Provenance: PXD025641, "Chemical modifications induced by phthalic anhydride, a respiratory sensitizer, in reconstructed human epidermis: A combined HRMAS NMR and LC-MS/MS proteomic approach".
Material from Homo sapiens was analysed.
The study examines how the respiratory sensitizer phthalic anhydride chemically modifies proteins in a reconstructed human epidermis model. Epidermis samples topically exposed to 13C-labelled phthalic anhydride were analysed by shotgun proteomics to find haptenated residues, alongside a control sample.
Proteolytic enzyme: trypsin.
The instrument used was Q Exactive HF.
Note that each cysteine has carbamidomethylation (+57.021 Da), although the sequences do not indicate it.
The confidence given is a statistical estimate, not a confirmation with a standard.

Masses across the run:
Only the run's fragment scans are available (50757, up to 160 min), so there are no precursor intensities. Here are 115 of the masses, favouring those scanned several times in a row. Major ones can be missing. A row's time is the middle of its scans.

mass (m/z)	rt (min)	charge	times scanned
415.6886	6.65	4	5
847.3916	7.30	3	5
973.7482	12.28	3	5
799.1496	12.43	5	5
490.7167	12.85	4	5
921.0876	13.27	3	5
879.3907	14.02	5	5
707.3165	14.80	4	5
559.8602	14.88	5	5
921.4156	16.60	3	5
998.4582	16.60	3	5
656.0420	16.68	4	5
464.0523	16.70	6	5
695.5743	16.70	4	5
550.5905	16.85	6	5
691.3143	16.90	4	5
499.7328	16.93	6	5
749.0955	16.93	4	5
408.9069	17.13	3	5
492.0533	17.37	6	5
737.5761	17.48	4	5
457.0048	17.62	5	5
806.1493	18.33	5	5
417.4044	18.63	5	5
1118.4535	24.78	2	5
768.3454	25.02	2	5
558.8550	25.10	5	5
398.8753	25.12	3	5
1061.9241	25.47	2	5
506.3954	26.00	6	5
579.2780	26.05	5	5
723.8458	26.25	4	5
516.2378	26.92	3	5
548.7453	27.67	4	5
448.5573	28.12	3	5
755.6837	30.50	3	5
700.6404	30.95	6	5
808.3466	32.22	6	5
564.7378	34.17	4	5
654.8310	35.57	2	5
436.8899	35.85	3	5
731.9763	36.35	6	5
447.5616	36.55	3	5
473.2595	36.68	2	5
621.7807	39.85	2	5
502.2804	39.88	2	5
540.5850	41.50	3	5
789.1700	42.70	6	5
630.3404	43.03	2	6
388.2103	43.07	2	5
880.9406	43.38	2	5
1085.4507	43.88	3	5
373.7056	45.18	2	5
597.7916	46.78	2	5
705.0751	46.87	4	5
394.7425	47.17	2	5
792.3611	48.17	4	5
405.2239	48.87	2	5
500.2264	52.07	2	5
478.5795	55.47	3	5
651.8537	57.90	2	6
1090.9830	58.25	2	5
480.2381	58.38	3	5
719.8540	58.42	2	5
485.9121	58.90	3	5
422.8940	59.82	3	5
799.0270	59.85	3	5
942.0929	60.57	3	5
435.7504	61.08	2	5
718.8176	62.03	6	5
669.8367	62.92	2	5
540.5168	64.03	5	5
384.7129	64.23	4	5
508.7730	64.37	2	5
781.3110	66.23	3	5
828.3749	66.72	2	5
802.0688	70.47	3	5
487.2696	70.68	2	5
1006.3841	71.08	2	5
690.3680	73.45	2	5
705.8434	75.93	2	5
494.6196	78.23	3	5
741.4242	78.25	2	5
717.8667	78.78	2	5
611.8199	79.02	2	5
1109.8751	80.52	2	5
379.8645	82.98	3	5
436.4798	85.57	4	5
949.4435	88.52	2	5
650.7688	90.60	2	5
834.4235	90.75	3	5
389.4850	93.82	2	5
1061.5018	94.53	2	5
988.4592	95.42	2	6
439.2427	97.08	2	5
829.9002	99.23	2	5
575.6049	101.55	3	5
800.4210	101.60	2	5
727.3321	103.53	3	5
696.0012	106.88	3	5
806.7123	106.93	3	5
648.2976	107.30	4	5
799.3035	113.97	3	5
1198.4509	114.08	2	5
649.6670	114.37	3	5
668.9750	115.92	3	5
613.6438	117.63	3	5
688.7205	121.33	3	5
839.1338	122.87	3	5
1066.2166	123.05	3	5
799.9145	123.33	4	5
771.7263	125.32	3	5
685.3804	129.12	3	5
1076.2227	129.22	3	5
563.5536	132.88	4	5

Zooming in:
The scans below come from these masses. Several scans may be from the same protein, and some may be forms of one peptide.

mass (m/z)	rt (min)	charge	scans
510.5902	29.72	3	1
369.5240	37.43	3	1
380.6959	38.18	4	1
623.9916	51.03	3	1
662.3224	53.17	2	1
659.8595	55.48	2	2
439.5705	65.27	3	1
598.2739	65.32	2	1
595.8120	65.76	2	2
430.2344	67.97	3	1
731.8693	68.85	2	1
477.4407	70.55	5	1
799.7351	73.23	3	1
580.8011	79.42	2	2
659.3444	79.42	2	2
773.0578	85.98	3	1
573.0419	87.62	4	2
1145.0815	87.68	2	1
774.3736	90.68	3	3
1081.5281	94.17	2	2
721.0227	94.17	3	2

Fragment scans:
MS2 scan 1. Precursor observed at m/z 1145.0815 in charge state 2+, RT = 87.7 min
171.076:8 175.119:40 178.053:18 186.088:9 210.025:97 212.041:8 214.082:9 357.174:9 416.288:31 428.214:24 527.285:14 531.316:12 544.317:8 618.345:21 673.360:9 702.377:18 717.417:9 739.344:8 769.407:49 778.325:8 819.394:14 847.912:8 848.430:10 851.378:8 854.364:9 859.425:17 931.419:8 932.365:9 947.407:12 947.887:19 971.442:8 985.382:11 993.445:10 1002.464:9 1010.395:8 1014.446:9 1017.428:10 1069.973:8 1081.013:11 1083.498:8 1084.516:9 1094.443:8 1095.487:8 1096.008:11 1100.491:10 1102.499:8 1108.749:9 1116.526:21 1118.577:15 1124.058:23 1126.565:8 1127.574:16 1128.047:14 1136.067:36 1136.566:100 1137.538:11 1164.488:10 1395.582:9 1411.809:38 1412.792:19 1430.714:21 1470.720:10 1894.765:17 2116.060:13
Sequence: KFREEEQLLQEGEEQQLR, probability 90%
Identified fragments: 175.119 is y(1) | 544.317 is y(4) | 673.360 is y(5) | 859.425 is y(7) | 1116.526 is y(9) | 1081.013 is y(17)++ | 819.394 is b(6) | 1430.714 is b(11) | 527.285 is y(4)-NH3 | 971.442 is y(8)-NH3 | 1470.720 is b(12)-NH3 | 1136.067 is parent-H2O++ | 1136.566 is parent-NH3++ | 428.214 is LQEG internal

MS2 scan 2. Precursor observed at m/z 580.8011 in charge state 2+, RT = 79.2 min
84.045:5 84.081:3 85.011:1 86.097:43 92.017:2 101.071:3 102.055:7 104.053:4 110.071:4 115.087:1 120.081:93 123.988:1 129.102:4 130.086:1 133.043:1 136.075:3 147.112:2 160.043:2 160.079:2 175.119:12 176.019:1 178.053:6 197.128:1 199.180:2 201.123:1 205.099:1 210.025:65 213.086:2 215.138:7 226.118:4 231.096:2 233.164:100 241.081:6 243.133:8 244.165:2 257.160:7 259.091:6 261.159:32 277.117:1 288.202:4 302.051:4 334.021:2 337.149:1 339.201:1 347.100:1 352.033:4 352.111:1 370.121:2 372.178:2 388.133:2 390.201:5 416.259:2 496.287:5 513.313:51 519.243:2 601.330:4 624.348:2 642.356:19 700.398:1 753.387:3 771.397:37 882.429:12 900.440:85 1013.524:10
Sequence: FLEEEPQLR, probability 99%
Identified fragments: 175.119 is y(1) | 288.202 is y(2) | 416.259 is y(3) | 513.313 is y(4) | 257.160 is y(4)++ | 642.356 is y(5) | 771.397 is y(6) | 900.440 is y(7) | 1013.524 is y(8) | 261.159 is b(2) | 390.201 is b(3) | 519.243 is b(4) | 496.287 is y(4)-NH3 | 624.348 is y(5)-H2O | 753.387 is y(6)-H2O | 882.429 is y(7)-H2O | 233.164 is a(2) | 215.138 is LE-CO internal | 226.118 is PQ internal | 231.096 is EE-CO internal | 241.081 is EE-H2O internal | 243.133 is LE internal | 259.091 is EE internal | 339.201 is PQL internal | 370.121 is EEE-H2O internal | 372.178 is LEE internal | 388.133 is EEE internal | 84.045 is imm. E-H2O | 86.097 is imm. L/I | 101.071 is imm. Q | 102.055 is imm. E | 120.081 is imm. F

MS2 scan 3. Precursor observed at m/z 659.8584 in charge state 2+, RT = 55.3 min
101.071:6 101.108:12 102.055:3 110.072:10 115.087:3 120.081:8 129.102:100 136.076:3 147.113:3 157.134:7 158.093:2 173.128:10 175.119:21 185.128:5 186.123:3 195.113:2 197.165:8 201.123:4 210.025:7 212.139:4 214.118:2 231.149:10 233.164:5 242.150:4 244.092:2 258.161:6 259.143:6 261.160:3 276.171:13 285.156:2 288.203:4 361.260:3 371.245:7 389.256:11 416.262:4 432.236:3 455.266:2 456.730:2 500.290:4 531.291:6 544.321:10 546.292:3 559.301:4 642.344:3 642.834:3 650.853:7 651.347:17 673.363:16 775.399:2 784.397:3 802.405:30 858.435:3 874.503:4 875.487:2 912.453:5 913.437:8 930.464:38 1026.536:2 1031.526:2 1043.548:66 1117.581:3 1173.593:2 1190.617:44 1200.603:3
Sequence: KFLQEEQQLR, probability 99%
Identified fragments: 175.119 is y(1) | 288.203 is y(2) | 416.262 is y(3) | 544.321 is y(4) | 673.363 is y(5) | 802.405 is y(6) | 930.464 is y(7) | 1043.548 is y(8) | 1190.617 is y(9) | 276.171 is b(2) | 389.256 is b(3) | 775.399 is b(6) | 1031.526 is b(8) | 158.093 is y(1)-NH3 | 784.397 is y(6)-H2O | 912.453 is y(7)-H2O | 913.437 is y(7)-NH3 | 456.730 is y(7)-H2O++ | 1173.593 is y(9)-NH3 | 258.161 is b(2)-H2O | 259.143 is b(2)-NH3 | 371.245 is b(3)-H2O | 500.290 is b(4)-NH3 | 101.108 is a(1) | 361.260 is a(3) | 650.853 is parent-H2O++ | 651.347 is parent-NH3++ | 233.164 is FL-CO internal | 242.150 is LQ internal | 261.160 is FL internal | 101.071 is imm. Q | 102.055 is imm. E | 120.081 is imm. F

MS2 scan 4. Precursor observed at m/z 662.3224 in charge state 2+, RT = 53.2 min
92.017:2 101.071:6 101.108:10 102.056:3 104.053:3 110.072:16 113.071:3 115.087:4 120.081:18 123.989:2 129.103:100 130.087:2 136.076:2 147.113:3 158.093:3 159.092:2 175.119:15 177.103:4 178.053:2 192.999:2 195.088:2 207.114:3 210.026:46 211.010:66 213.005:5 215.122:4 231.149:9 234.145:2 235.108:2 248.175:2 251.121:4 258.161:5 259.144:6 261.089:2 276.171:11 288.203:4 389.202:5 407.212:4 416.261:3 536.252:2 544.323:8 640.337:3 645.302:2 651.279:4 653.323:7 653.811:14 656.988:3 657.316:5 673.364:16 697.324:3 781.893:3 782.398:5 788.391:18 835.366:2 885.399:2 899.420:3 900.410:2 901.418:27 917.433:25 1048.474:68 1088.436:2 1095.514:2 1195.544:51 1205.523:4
Sequence: KFMEDEQQLR, probability 99%
Identified fragments: 175.119 is y(1) | 288.203 is y(2) | 416.261 is y(3) | 544.323 is y(4) | 673.364 is y(5) | 788.391 is y(6) | 917.433 is y(7) | 1048.474 is y(8) | 1195.544 is y(9) | 276.171 is b(2) | 407.212 is b(3) | 536.252 is b(4) | 651.279 is b(5) | 158.093 is y(1)-NH3 | 899.420 is y(7)-H2O | 900.410 is y(7)-NH3 | 258.161 is b(2)-H2O | 259.144 is b(2)-NH3 | 389.202 is b(3)-H2O | 101.108 is a(1) | 248.175 is a(2) | 653.323 is parent-H2O++ | 653.811 is parent-NH3++ | 261.089 is ME internal | 101.071 is imm. Q | 102.056 is imm. E | 104.053 is imm. M | 120.081 is imm. F

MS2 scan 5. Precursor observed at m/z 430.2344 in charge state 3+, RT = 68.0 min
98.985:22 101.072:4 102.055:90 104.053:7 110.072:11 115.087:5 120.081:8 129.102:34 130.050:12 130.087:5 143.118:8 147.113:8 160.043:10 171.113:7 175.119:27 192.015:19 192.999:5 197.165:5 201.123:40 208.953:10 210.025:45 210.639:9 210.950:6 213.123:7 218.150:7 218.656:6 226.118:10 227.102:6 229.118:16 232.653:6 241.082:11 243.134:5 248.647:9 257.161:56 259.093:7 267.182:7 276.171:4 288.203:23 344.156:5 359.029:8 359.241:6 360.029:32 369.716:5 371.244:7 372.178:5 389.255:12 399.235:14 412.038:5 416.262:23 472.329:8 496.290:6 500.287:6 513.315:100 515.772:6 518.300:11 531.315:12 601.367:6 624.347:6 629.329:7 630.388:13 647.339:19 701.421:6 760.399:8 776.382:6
Against scan 2, the neutral mass is about 128.09 Da heavier. Shared peaks include scan 2's y(1), y(2), y(3), y(4) and y(4)++. Moved by the same mass: that scan's b(2) to 389.255 (b(3) here), b(3) to 518.300 (b(4) here), b(4) to 647.339 (b(5) here).
Sequence: KFLEEEPQLR, probability 99%
Identified fragments: 175.119 is y(1) | 288.203 is y(2) | 416.262 is y(3) | 513.315 is y(4) | 257.161 is y(4)++ | 276.171 is b(2) | 389.255 is b(3) | 518.300 is b(4) | 647.339 is b(5) | 776.382 is b(6) | 399.235 is y(3)-NH3 | 496.290 is y(4)-NH3 | 248.647 is y(4)-NH3++ | 624.347 is y(5)-H2O | 371.244 is b(3)-H2O | 500.287 is b(4)-H2O | 629.329 is b(5)-H2O | 372.178 is LEE internal | 101.072 is imm. Q | 102.055 is imm. E | 120.081 is imm. F

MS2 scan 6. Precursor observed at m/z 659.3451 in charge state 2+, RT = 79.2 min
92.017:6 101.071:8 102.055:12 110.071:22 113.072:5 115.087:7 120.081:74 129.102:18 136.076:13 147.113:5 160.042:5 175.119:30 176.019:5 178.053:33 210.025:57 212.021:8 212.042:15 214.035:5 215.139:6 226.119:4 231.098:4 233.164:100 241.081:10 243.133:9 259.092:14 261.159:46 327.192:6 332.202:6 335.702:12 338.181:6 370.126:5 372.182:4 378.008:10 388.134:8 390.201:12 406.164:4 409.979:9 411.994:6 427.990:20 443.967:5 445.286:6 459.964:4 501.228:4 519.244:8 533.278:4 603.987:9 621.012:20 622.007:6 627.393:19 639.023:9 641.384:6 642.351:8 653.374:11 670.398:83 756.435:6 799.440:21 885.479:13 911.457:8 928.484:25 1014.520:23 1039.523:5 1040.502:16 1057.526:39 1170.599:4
Against scan 2, the neutral mass is about 157.09 Da heavier. The peaks in common include scan 2's b(2), b(3), b(4) and y(1). Shifted by that mass, divided by the ion's charge: scan 2's y(2) to 445.286 (y(3) here), y(4) to 670.398 (y(5) here), y(4)++ to 335.702 (y(5)++ here), y(5) to 799.440 (y(6) here), y(6) to 928.484 (y(7) here).
Sequence: FLEEEPQLR[+0.9840]R, probability 90%
Identified fragments: 175.119 is y(1) | 332.202 is y(2) | 445.286 is y(3) | 670.398 is y(5) | 335.702 is y(5)++ | 799.440 is y(6) | 928.484 is y(7) | 1057.526 is y(8) | 1170.599 is y(9) | 261.159 is b(2) | 390.201 is b(3) | 519.244 is b(4) | 653.374 is y(5)-NH3 | 327.192 is y(5)-NH3++ | 911.457 is y(7)-NH3 | 1039.523 is y(8)-H2O | 1040.502 is y(8)-NH3 | 233.164 is a(2) | 215.139 is LE-CO internal | 226.119 is PQ internal | 231.098 is EE-CO internal | 241.081 is EE-H2O internal | 243.133 is LE internal | 259.092 is EE internal | 370.126 is EEE-H2O internal | 388.134 is EEE internal | 101.071 is imm. Q | 102.055 is imm. E | 120.081 is imm. F

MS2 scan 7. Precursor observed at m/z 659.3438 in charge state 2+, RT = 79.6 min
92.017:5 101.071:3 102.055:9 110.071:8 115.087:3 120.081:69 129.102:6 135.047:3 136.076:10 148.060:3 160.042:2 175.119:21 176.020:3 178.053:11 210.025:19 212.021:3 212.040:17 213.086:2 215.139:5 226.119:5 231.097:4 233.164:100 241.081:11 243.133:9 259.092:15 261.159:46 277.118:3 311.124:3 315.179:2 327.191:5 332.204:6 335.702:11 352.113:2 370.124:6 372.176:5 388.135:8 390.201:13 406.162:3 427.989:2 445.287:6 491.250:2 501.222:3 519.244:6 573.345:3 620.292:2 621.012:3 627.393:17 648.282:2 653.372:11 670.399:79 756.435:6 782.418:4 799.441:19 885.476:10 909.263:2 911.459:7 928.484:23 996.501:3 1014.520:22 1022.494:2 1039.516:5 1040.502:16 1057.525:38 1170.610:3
The same precursor as scan 6 and at about the same time. Shared peaks include that scan's y(2), y(3), y(5), y(5)++, y(6), y(7), y(8) and y(9).
Sequence: FLEEEPQLR[+0.9840]R, probability 90%
Identified fragments: 175.119 is y(1) | 332.204 is y(2) | 445.287 is y(3) | 573.345 is y(4) | 670.399 is y(5) | 335.702 is y(5)++ | 799.441 is y(6) | 928.484 is y(7) | 1057.525 is y(8) | 1170.610 is y(9) | 261.159 is b(2) | 390.201 is b(3) | 519.244 is b(4) | 648.282 is b(5) | 315.179 is y(2)-NH3 | 653.372 is y(5)-NH3 | 327.191 is y(5)-NH3++ | 782.418 is y(6)-NH3 | 911.459 is y(7)-NH3 | 1039.516 is y(8)-H2O | 1040.502 is y(8)-NH3 | 233.164 is a(2) | 491.250 is a(4) | 620.292 is a(5) | 215.139 is LE-CO internal | 226.119 is PQ internal | 231.097 is EE-CO internal | 241.081 is EE-H2O internal | 243.133 is LE internal | 259.092 is EE internal | 370.124 is EEE-H2O internal | 372.176 is LEE internal | 388.135 is EEE internal | 101.071 is imm. Q | 102.055 is imm. E | 120.081 is imm. F

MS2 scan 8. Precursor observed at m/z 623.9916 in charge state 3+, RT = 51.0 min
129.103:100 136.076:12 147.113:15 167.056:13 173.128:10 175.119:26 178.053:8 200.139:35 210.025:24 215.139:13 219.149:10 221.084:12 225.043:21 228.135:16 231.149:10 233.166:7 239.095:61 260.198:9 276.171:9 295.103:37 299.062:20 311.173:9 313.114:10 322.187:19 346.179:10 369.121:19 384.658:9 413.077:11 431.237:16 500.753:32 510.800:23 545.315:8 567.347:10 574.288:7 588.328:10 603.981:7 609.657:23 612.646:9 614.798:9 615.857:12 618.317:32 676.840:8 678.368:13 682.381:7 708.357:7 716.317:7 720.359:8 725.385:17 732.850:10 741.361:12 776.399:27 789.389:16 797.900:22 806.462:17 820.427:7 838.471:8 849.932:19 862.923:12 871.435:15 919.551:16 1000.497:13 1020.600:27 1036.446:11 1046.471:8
Sequence: KFLEEEQQLHR[+0.9840]QQR, probability 80%
Identified fragments: 175.119 is y(1) | 431.237 is y(3) | 588.328 is y(4) | 725.385 is y(5) | 838.471 is y(6) | 676.840 is y(10)++ | 741.361 is y(11)++ | 797.900 is y(12)++ | 871.435 is y(13)++ | 276.171 is b(2) | 720.359 is b(11)++ | 708.357 is y(5)-NH3 | 732.850 is y(11)-NH3++ | 789.389 is y(12)-NH3++ | 862.923 is y(13)-NH3++ | 618.317 is parent-NH3+++

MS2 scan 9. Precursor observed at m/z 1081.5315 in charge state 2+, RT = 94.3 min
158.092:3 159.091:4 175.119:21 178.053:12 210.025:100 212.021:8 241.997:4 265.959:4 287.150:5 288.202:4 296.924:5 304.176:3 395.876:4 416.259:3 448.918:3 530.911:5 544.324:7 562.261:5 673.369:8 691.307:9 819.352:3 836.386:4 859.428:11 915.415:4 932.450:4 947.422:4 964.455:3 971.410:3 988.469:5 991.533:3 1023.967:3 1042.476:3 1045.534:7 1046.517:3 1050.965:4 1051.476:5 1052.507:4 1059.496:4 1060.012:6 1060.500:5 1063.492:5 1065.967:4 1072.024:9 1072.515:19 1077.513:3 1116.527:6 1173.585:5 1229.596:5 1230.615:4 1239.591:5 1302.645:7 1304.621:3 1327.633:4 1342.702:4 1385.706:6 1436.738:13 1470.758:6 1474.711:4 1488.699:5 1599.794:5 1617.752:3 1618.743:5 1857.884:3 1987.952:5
Sequence: FREEEQLLQEGEEQQLR at M+1, probability 99%
Identified fragments: 175.119 is y(1) | 288.202 is y(2) | 416.259 is y(3) | 544.324 is y(4) | 673.369 is y(5) | 859.428 is y(7) | 988.469 is y(8) | 1116.527 is y(9) | 1229.596 is y(10) | 1342.702 is y(11) | 1470.758 is y(12) | 1599.794 is y(13) | 1857.884 is y(15) | 304.176 is b(2) | 562.261 is b(4) | 691.307 is b(5) | 819.352 is b(6) | 932.450 is b(7) | 1045.534 is b(8) | 1173.585 is b(9) | 1302.645 is b(10) | 1488.699 is b(12) | 1617.752 is b(13) | 158.092 is y(1)-NH3 | 287.150 is b(2)-NH3 | 915.415 is b(7)-NH3 | 1072.024 is parent-H2O++ | 1072.515 is parent-NH3++ | 1618.743 is b(13) 13C

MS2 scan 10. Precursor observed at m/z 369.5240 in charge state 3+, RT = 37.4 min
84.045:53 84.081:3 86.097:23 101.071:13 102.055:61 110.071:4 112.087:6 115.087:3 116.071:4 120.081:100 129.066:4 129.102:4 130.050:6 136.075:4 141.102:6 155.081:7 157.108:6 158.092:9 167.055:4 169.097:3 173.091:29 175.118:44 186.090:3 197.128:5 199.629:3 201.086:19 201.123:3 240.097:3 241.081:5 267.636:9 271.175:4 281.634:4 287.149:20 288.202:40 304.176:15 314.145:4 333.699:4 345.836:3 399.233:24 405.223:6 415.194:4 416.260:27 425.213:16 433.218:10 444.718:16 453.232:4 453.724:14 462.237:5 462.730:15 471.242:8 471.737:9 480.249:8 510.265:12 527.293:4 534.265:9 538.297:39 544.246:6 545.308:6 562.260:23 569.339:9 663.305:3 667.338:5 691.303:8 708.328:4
Sequence: FREEEQLR, probability 99%
Identified fragments: 175.118 is y(1) | 288.202 is y(2) | 416.260 is y(3) | 480.249 is y(7)++ | 304.176 is b(2) | 433.218 is b(3) | 562.260 is b(4) | 281.634 is b(4)++ | 691.303 is b(5) | 157.108 is y(1)-H2O | 158.092 is y(1)-NH3 | 271.175 is y(2)-NH3 | 399.233 is y(3)-NH3 | 527.293 is y(4)-H2O | 471.242 is y(7)-H2O++ | 471.737 is y(7)-NH3++ | 287.149 is b(2)-NH3 | 544.246 is b(4)-H2O | 405.223 is a(3) | 534.265 is a(4) | 663.305 is a(5) | 415.194 is REE internal | 84.045 is imm. E-H2O | 86.097 is imm. L/I | 101.071 is imm. Q | 102.055 is imm. E | 112.087 is imm. R-NH3 | 120.081 is imm. F

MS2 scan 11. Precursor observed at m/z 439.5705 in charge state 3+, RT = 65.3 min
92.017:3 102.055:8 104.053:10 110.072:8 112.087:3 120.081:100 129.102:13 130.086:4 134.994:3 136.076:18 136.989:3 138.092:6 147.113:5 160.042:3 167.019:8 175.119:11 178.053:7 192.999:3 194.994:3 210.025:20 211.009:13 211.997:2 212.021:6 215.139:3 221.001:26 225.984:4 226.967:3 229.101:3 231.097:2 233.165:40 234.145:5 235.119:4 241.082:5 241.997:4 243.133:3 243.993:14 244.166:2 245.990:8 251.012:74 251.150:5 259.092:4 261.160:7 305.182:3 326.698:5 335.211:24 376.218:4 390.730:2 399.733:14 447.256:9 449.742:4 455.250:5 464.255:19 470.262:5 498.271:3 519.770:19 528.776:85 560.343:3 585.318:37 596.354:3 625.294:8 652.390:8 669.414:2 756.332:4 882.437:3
Against scan 7, this peptide measures about 0.98 Da lighter. Shared peaks include scan 7's b(2) and y(1). Moved by the same mass, divided by the ion's charge: scan 7's y(5) to 669.414, y(5)++ to 335.211.
Sequence: FLEEEPQLRR, probability 99%
Identified fragments: 175.119 is y(1) | 669.414 is y(5) | 335.211 is y(5)++ | 399.733 is y(6)++ | 464.255 is y(7)++ | 528.776 is y(8)++ | 585.318 is y(9)++ | 261.160 is b(2) | 652.390 is y(5)-NH3 | 326.698 is y(5)-NH3++ | 390.730 is y(6)-H2O++ | 455.250 is y(7)-H2O++ | 519.770 is y(8)-H2O++ | 233.165 is a(2) | 215.139 is LE-CO internal | 231.097 is EE-CO internal | 241.082 is EE-H2O internal | 243.133 is LE internal | 259.092 is EE internal | 102.055 is imm. E | 112.087 is imm. R-NH3 | 120.081 is imm. F

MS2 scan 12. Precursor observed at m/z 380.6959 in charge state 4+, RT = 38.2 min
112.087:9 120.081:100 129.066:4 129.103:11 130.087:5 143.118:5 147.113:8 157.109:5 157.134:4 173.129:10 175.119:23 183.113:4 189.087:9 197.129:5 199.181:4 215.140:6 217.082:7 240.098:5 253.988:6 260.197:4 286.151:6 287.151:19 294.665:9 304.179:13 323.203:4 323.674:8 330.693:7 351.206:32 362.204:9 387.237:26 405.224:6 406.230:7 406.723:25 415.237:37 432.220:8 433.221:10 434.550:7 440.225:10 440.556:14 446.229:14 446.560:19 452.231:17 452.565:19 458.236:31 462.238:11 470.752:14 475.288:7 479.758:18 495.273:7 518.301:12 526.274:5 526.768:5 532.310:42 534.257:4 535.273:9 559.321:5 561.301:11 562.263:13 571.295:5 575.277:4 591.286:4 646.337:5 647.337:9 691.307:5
Relative to scan 10, the neutral mass is about 413.20 Da heavier. Shared peaks include that scan's b(2), b(3), b(4), b(5) and y(1).
Sequence: FREEEQLRQER, probability 99%
Identified fragments: 175.119 is y(1) | 432.220 is y(3) | 294.665 is y(4)++ | 351.206 is y(5)++ | 415.237 is y(6)++ | 479.758 is y(7)++ | 458.236 is y(10)+++ | 304.179 is b(2) | 433.221 is b(3) | 562.263 is b(4) | 691.307 is b(5) | 157.109 is y(1)-H2O | 286.151 is y(2)-H2O | 571.295 is y(4)-NH3 | 406.230 is y(6)-H2O++ | 406.723 is y(6)-NH3++ | 470.752 is y(7)-H2O++ | 535.273 is y(8)-H2O++ | 287.151 is b(2)-NH3 | 405.224 is a(3) | 112.087 is imm. R-NH3 | 120.081 is imm. F

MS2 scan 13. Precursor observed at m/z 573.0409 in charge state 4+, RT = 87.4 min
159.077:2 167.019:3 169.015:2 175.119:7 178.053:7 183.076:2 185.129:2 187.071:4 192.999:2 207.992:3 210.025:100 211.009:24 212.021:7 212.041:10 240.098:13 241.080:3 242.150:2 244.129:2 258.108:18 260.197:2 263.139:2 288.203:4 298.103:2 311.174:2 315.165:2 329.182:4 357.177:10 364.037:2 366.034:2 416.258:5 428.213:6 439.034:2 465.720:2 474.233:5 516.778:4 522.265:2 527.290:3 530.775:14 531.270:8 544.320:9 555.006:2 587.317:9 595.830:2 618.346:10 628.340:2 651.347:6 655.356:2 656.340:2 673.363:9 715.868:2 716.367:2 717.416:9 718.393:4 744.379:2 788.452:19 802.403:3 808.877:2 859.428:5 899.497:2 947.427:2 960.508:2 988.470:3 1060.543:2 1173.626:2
Same neutral mass as scan 1, in a different charge state and at about the same time. The peaks in common include that scan's y(1), y(4), y(5) and y(7).
Sequence: KFREEEQLLQEGEEQQLR, probability 99%
Identified fragments: 175.119 is y(1) | 288.203 is y(2) | 416.258 is y(3) | 544.320 is y(4) | 673.363 is y(5) | 802.403 is y(6) | 859.428 is y(7) | 988.470 is y(8) | 474.233 is b(7)++ | 1060.543 is b(8) | 530.775 is b(8)++ | 1173.626 is b(9) | 587.317 is b(9)++ | 651.347 is b(10)++ | 715.868 is b(11)++ | 744.379 is b(12)++ | 527.290 is y(4)-NH3 | 655.356 is y(5)-H2O | 656.340 is y(5)-NH3 | 465.720 is b(7)-NH3++ | 522.265 is b(8)-NH3++ | 428.213 is LQEG internal | 716.367 is b(11)++ 13C

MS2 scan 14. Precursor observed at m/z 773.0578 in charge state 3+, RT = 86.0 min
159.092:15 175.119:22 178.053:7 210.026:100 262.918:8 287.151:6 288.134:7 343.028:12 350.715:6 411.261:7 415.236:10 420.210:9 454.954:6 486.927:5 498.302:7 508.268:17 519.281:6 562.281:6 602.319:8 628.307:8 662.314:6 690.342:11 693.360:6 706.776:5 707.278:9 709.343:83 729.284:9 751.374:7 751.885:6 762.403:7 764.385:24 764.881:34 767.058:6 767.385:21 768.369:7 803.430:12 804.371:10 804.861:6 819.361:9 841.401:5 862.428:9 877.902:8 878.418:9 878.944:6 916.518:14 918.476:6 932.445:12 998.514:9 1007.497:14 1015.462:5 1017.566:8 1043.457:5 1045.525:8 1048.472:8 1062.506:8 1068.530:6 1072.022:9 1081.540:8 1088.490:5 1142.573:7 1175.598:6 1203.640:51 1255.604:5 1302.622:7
Sequence: FREEEQLLQEGEEQQLRR, probability 90%
Identified fragments: 175.119 is y(1) | 350.715 is y(5)++ | 415.236 is y(6)++ | 508.268 is y(8)++ | 693.360 is y(11)++ | 1007.497 is y(16)++ | 819.361 is b(6) | 932.445 is b(7) | 1045.525 is b(8) | 1302.622 is b(10) | 1072.022 is b(17)++ | 998.514 is y(8)-NH3 | 1255.604 is y(10)-NH3 | 628.307 is y(10)-NH3++ | 287.151 is b(2)-NH3 | 767.058 is parent-H2O+++ | 767.385 is parent-NH3+++

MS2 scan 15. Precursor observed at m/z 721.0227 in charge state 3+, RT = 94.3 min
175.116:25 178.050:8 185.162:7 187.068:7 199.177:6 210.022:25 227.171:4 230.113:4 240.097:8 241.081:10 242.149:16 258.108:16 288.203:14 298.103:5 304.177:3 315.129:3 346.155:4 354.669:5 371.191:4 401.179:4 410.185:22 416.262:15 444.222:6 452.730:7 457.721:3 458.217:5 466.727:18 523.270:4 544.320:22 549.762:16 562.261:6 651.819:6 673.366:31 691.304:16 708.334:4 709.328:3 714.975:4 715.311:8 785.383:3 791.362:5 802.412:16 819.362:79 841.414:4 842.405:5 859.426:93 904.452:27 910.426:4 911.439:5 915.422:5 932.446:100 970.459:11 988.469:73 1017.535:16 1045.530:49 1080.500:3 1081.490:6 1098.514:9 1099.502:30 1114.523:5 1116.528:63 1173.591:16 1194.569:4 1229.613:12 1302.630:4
Against scan 13, the neutral mass is about 128.09 Da lighter. Recurring here: scan 13's y(2), y(3), y(4), y(5), y(6), y(7) and y(8). Shifted by that mass, divided by the ion's charge: scan 13's b(7)++ to 410.185 (b(6)++ here), b(8) to 932.446 (b(7) here), b(8)++ to 466.727 (b(7)++ here), b(9) to 1045.530 (b(8) here), b(9)++ to 523.270 (b(8)++ here).
Sequence: FREEEQLLQEGEEQQLR, probability 99%
Identified fragments: 288.203 is y(2) | 416.262 is y(3) | 544.320 is y(4) | 673.366 is y(5) | 802.412 is y(6) | 859.426 is y(7) | 988.469 is y(8) | 1116.528 is y(9) | 1229.613 is y(10) | 304.177 is b(2) | 562.261 is b(4) | 691.304 is b(5) | 346.155 is b(5)++ | 819.362 is b(6) | 410.185 is b(6)++ | 932.446 is b(7) | 466.727 is b(7)++ | 1045.530 is b(8) | 523.270 is b(8)++ | 1173.591 is b(9) | 1302.630 is b(10) | 651.819 is b(10)++ | 785.383 is y(6)-NH3 | 841.414 is y(7)-H2O | 842.405 is y(7)-NH3 | 970.459 is y(8)-H2O | 1098.514 is y(9)-H2O | 1099.502 is y(9)-NH3 | 549.762 is y(9)-H2O++ | 401.179 is b(6)-H2O++ | 915.422 is b(7)-NH3 | 457.721 is b(7)-H2O++ | 458.217 is b(7)-NH3++ | 791.362 is a(6) | 904.452 is a(7) | 1017.535 is a(8) | 230.113 is EQ-CO internal | 240.097 is EQ-H2O internal | 242.149 is QL internal | 258.108 is EQ internal | 315.129 is QEG internal | 371.191 is EQL internal

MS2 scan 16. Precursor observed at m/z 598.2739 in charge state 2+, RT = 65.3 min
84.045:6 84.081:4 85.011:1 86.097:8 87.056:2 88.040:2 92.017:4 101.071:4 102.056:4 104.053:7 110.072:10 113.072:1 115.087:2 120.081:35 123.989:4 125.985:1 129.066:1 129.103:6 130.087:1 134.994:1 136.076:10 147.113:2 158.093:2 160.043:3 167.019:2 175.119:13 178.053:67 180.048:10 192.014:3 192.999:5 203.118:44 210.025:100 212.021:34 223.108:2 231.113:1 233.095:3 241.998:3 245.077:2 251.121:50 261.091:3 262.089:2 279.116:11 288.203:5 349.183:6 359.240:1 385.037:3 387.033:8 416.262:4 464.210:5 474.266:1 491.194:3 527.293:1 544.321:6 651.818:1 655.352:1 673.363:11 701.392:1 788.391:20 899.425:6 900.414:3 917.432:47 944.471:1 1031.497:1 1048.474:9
Against scan 4, this peptide measures about 128.10 Da lighter. Recurring here: that scan's y(1), y(2), y(3), y(4), y(5), y(6), y(7) and y(8). Shifted by that mass: that scan's b(3) to 279.116 (b(2) here).
Sequence: FMEDEQQLR, probability 99%
Identified fragments: 175.119 is y(1) | 288.203 is y(2) | 416.262 is y(3) | 544.321 is y(4) | 673.363 is y(5) | 788.391 is y(6) | 917.432 is y(7) | 1048.474 is y(8) | 279.116 is b(2) | 158.093 is y(1)-NH3 | 527.293 is y(4)-NH3 | 655.352 is y(5)-H2O | 899.425 is y(7)-H2O | 900.414 is y(7)-NH3 | 251.121 is a(2) | 84.045 is imm. E-H2O | 86.097 is imm. L/I | 88.040 is imm. D | 101.071 is imm. Q | 102.056 is imm. E | 104.053 is imm. M | 120.081 is imm. F

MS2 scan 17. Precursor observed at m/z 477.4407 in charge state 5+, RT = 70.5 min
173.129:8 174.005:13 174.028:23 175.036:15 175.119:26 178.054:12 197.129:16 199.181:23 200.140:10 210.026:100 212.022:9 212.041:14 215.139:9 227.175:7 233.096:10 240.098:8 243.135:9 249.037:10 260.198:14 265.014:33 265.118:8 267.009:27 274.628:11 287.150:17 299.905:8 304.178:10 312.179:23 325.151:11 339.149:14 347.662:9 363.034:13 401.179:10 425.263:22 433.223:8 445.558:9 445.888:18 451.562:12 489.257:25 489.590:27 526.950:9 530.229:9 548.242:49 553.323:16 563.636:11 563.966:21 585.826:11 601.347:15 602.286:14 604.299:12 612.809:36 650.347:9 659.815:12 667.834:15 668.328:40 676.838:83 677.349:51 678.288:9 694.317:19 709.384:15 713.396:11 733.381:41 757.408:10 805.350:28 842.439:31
Sequence: FREDEQLLQEREEQQLHR, probability 99%
Identified fragments: 175.119 is y(1) | 312.179 is y(2) | 425.263 is y(3) | 553.323 is y(4) | 612.809 is y(9)++ | 676.838 is y(10)++ | 451.562 is y(10)+++ | 733.381 is y(11)++ | 489.257 is y(11)+++ | 526.950 is y(12)+++ | 304.178 is b(2) | 433.223 is b(3) | 274.628 is b(4)++ | 339.149 is b(5)++ | 805.350 is b(6) | 604.299 is y(9)-NH3++ | 667.834 is y(10)-H2O++ | 668.328 is y(10)-NH3++ | 287.150 is b(2)-NH3 | 199.181 is LL-CO internal | 227.175 is LL internal | 401.179 is RED internal | 489.590 is y(11)+++ 13C

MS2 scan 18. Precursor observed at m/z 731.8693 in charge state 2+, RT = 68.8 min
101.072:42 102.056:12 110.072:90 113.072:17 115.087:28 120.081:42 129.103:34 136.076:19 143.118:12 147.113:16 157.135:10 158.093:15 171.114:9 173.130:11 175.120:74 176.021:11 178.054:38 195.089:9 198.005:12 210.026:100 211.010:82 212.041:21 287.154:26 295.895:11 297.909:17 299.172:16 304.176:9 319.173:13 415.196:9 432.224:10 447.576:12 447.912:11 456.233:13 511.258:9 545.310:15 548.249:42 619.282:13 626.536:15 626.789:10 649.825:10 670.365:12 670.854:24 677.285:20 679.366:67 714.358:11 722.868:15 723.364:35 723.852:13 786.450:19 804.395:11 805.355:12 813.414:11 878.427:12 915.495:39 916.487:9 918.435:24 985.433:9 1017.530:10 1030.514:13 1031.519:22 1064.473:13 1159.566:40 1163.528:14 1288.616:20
Against scan 17, the neutral mass is about 920.44 Da lighter. Shared peaks include that scan's b(2), b(6) and y(1).
Sequence: FREDEQLLQER, probability 99%
Identified fragments: 175.120 is y(1) | 432.224 is y(3) | 545.310 is y(4) | 786.450 is y(6) | 915.495 is y(7) | 1030.514 is y(8) | 304.176 is b(2) | 548.249 is b(4) | 677.285 is b(5) | 805.355 is b(6) | 918.435 is b(7) | 1031.519 is b(8) | 1159.566 is b(9) | 1288.616 is b(10) | 158.093 is y(1)-NH3 | 415.196 is y(3)-NH3 | 649.825 is y(10)-NH3++ | 287.154 is b(2)-NH3 | 722.868 is parent-H2O++ | 723.364 is parent-NH3++ | 101.072 is imm. Q | 102.056 is imm. E | 120.081 is imm. F

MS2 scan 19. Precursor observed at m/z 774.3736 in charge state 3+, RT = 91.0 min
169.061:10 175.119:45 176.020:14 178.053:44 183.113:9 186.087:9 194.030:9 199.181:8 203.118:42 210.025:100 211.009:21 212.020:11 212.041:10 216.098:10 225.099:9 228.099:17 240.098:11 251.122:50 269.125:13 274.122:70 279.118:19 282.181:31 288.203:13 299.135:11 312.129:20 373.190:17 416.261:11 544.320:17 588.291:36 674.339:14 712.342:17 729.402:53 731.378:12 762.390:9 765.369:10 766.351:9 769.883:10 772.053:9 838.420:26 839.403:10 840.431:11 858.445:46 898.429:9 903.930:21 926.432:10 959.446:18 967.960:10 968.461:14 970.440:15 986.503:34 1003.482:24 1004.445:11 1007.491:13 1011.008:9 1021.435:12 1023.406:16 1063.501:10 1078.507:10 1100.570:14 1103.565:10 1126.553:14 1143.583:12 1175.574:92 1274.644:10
Sequence: FMEDEQQLRRQ[+0.9840]EGQQQLR at M+1, probability 45%; FMEDEQQ[+0.9840]LRRQEGQQQLR at M+1, probability 20%; FMEDEQ[+0.9840]QLRRQEGQQQLR at M+1, probability 20%; FMEDEQQLRRQEGQQQLR at M+2, probability 5%
Identified fragments under the best match: 175.119 is y(1) | 288.203 is y(2) | 416.261 is y(3) | 544.320 is y(4) | 729.402 is y(6) | 858.445 is y(7) | 1143.583 is y(9) | 279.118 is b(2) | 1021.435 is b(8) | 840.431 is y(7)-H2O | 1126.553 is y(9)-NH3 | 1078.507 is y(17)-NH3++ | 251.122 is a(2)

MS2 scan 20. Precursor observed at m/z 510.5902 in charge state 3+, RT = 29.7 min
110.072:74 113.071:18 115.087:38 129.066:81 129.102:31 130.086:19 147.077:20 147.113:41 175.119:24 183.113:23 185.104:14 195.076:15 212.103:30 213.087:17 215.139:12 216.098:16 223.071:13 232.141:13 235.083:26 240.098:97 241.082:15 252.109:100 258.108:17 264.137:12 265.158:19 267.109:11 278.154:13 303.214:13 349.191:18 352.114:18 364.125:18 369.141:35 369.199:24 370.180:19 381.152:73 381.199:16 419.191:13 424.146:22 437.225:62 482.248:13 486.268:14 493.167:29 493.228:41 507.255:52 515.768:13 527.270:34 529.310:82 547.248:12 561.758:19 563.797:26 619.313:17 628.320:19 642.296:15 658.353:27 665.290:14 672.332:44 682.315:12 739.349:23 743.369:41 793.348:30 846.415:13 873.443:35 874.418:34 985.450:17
Sequence: EQELR[+0.9840]SQEPERK, probability 90%
Identified fragments: 147.113 is y(1) | 303.214 is y(2) | 529.310 is y(4) | 265.158 is y(4)++ | 658.353 is y(5) | 873.443 is y(7) | 437.225 is y(7)++ | 515.768 is y(8)++ | 258.108 is b(2) | 129.102 is y(1)-H2O | 130.086 is y(1)-NH3 | 507.255 is y(8)-NH3++ | 563.797 is y(9)-NH3++ | 628.320 is y(10)-NH3++ | 240.098 is b(2)-H2O | 241.082 is b(2)-NH3 | 369.141 is b(3)-H2O | 486.268 is LR[+0.9840]SQ internal

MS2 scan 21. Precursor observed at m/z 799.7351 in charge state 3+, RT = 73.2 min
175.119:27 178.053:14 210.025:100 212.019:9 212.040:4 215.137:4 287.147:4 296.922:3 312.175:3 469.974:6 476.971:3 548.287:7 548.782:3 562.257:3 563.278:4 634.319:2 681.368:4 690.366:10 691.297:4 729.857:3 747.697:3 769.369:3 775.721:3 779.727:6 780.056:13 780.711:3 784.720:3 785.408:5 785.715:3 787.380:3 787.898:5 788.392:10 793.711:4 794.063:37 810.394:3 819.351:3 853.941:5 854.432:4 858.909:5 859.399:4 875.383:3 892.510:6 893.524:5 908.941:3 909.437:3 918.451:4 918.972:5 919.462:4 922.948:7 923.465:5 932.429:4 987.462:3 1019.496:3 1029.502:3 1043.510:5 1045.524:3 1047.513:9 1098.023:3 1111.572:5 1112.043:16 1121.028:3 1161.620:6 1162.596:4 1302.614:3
Sequence: FREEEQLLQEREEQQLHR, probability 99%
Identified fragments: 175.119 is y(1) | 312.175 is y(2) | 681.368 is y(5) | 548.287 is y(8)++ | 853.941 is y(13)++ | 918.451 is y(14)++ | 1047.513 is y(16)++ | 562.257 is b(4) | 691.297 is b(5) | 819.351 is b(6) | 932.429 is b(7) | 1045.524 is b(8) | 1302.614 is b(10) | 729.857 is b(11)++ | 858.909 is b(13)++ | 922.948 is b(14)++ | 1043.510 is b(16)++ | 1112.043 is b(17)++ | 287.147 is b(2)-NH3 | 793.711 is parent-H2O+++ | 794.063 is parent-NH3+++

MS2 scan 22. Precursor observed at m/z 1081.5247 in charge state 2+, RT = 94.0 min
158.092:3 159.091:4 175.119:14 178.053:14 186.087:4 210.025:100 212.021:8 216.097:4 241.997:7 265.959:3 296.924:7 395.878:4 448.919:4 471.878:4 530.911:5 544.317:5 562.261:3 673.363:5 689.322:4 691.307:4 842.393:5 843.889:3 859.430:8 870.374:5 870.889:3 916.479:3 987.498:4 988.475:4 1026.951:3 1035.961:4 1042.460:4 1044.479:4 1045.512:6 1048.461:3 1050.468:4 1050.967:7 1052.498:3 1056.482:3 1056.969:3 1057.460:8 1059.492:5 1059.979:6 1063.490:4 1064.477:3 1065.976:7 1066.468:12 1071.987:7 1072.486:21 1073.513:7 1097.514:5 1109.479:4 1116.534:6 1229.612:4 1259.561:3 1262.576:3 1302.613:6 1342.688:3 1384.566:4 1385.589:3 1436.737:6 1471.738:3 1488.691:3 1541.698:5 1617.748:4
Sequence: FREEEQLLQEGEEQQLR at M+1, probability 85%
Identified fragments: 175.119 is y(1) | 544.317 is y(4) | 673.363 is y(5) | 859.430 is y(7) | 988.475 is y(8) | 1116.534 is y(9) | 1229.612 is y(10) | 1342.688 is y(11) | 562.261 is b(4) | 691.307 is b(5) | 1045.512 is b(8) | 1302.613 is b(10) | 1488.691 is b(12) | 1617.748 is b(13) | 158.092 is y(1)-NH3 | 842.393 is y(7)-NH3

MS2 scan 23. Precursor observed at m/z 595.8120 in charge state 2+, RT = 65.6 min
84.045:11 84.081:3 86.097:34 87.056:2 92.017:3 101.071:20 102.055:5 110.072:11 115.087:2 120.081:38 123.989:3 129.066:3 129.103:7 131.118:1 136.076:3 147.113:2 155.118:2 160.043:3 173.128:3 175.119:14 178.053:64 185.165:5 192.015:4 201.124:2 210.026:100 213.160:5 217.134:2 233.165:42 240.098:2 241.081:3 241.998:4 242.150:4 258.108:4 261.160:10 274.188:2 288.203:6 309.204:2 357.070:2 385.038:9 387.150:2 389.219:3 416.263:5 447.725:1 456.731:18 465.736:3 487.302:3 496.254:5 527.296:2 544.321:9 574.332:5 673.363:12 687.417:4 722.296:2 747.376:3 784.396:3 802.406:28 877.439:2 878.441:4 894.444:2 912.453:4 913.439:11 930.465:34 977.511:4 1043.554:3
Compared with scan 3, this peptide measures about 128.09 Da lighter. Recurring here: that scan's y(1), y(2), y(3), y(4), y(5), y(6), y(7) and y(8). Shifted by that mass: scan 3's b(3) to 261.160 (b(2) here).
Sequence: FLQEEQQLR, probability 99%
Identified fragments: 175.119 is y(1) | 288.203 is y(2) | 416.263 is y(3) | 544.321 is y(4) | 673.363 is y(5) | 802.406 is y(6) | 930.465 is y(7) | 465.736 is y(7)++ | 1043.554 is y(8) | 261.160 is b(2) | 389.219 is b(3) | 527.296 is y(4)-NH3 | 784.396 is y(6)-H2O | 912.453 is y(7)-H2O | 913.439 is y(7)-NH3 | 456.731 is y(7)-H2O++ | 233.165 is a(2) | 240.098 is QE-H2O internal | 242.150 is LQ internal | 258.108 is QE internal | 387.150 is QEE internal | 84.045 is imm. E-H2O | 86.097 is imm. L/I | 101.071 is imm. Q | 102.055 is imm. E | 120.081 is imm. F

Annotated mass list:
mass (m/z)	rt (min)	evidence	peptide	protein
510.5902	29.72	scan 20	EQELR[+0.9840]SQEPERK	TCHH
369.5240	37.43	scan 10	FREEEQLR	TCHH
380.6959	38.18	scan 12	FREEEQLRQER	TCHH
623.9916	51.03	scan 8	KFLEEEQQLHR[+0.9840]QQR (uncertain)	TCHH, if the peptide is right
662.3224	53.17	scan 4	KFMEDEQQLR	TCHH
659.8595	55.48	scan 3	KFLQEEQQLR	TCHH
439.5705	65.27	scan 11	FLEEEPQLRR	TCHH
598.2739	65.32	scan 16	FMEDEQQLR	TCHH
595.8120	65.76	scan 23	FLQEEQQLR	TCHH
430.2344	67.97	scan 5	KFLEEEPQLR	TCHH
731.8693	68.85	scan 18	FREDEQLLQER	TCHH
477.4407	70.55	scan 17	FREDEQLLQEREEQQLHR	TCHH
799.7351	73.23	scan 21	FREEEQLLQEREEQQLHR	TCHH
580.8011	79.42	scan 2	FLEEEPQLR	TCHH
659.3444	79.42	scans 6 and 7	FLEEEPQLR[+0.9840]R	TCHH
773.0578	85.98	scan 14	FREEEQLLQEGEEQQLRR	TCHH
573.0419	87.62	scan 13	KFREEEQLLQEGEEQQLR	TCHH
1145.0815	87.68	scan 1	KFREEEQLLQEGEEQQLR	TCHH
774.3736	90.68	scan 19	FMEDEQQLRRQ[+0.9840]EGQQQLR at M+1 (uncertain)	TCHH
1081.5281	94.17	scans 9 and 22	FREEEQLLQEGEEQQLR at M+1	TCHH
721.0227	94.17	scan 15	FREEEQLLQEGEEQQLR	TCHH

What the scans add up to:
- Scans 1, 2, 3, 4, 5, 6, 7, 9, 10, 11, 12, 13, 14, 15, 16, 17, 18, 19, 20, 21, 22 and 23: 17 peptides of Trichohyalin (TCHH, Q07283). These scans cover residues 1463-1480, 1505-1516, 1532-1541, 1557-1567, 1596-1614, 1621-1638, 1644-1654 and 1668-1686 of its 1943 residues. Scan 8 may belong here too.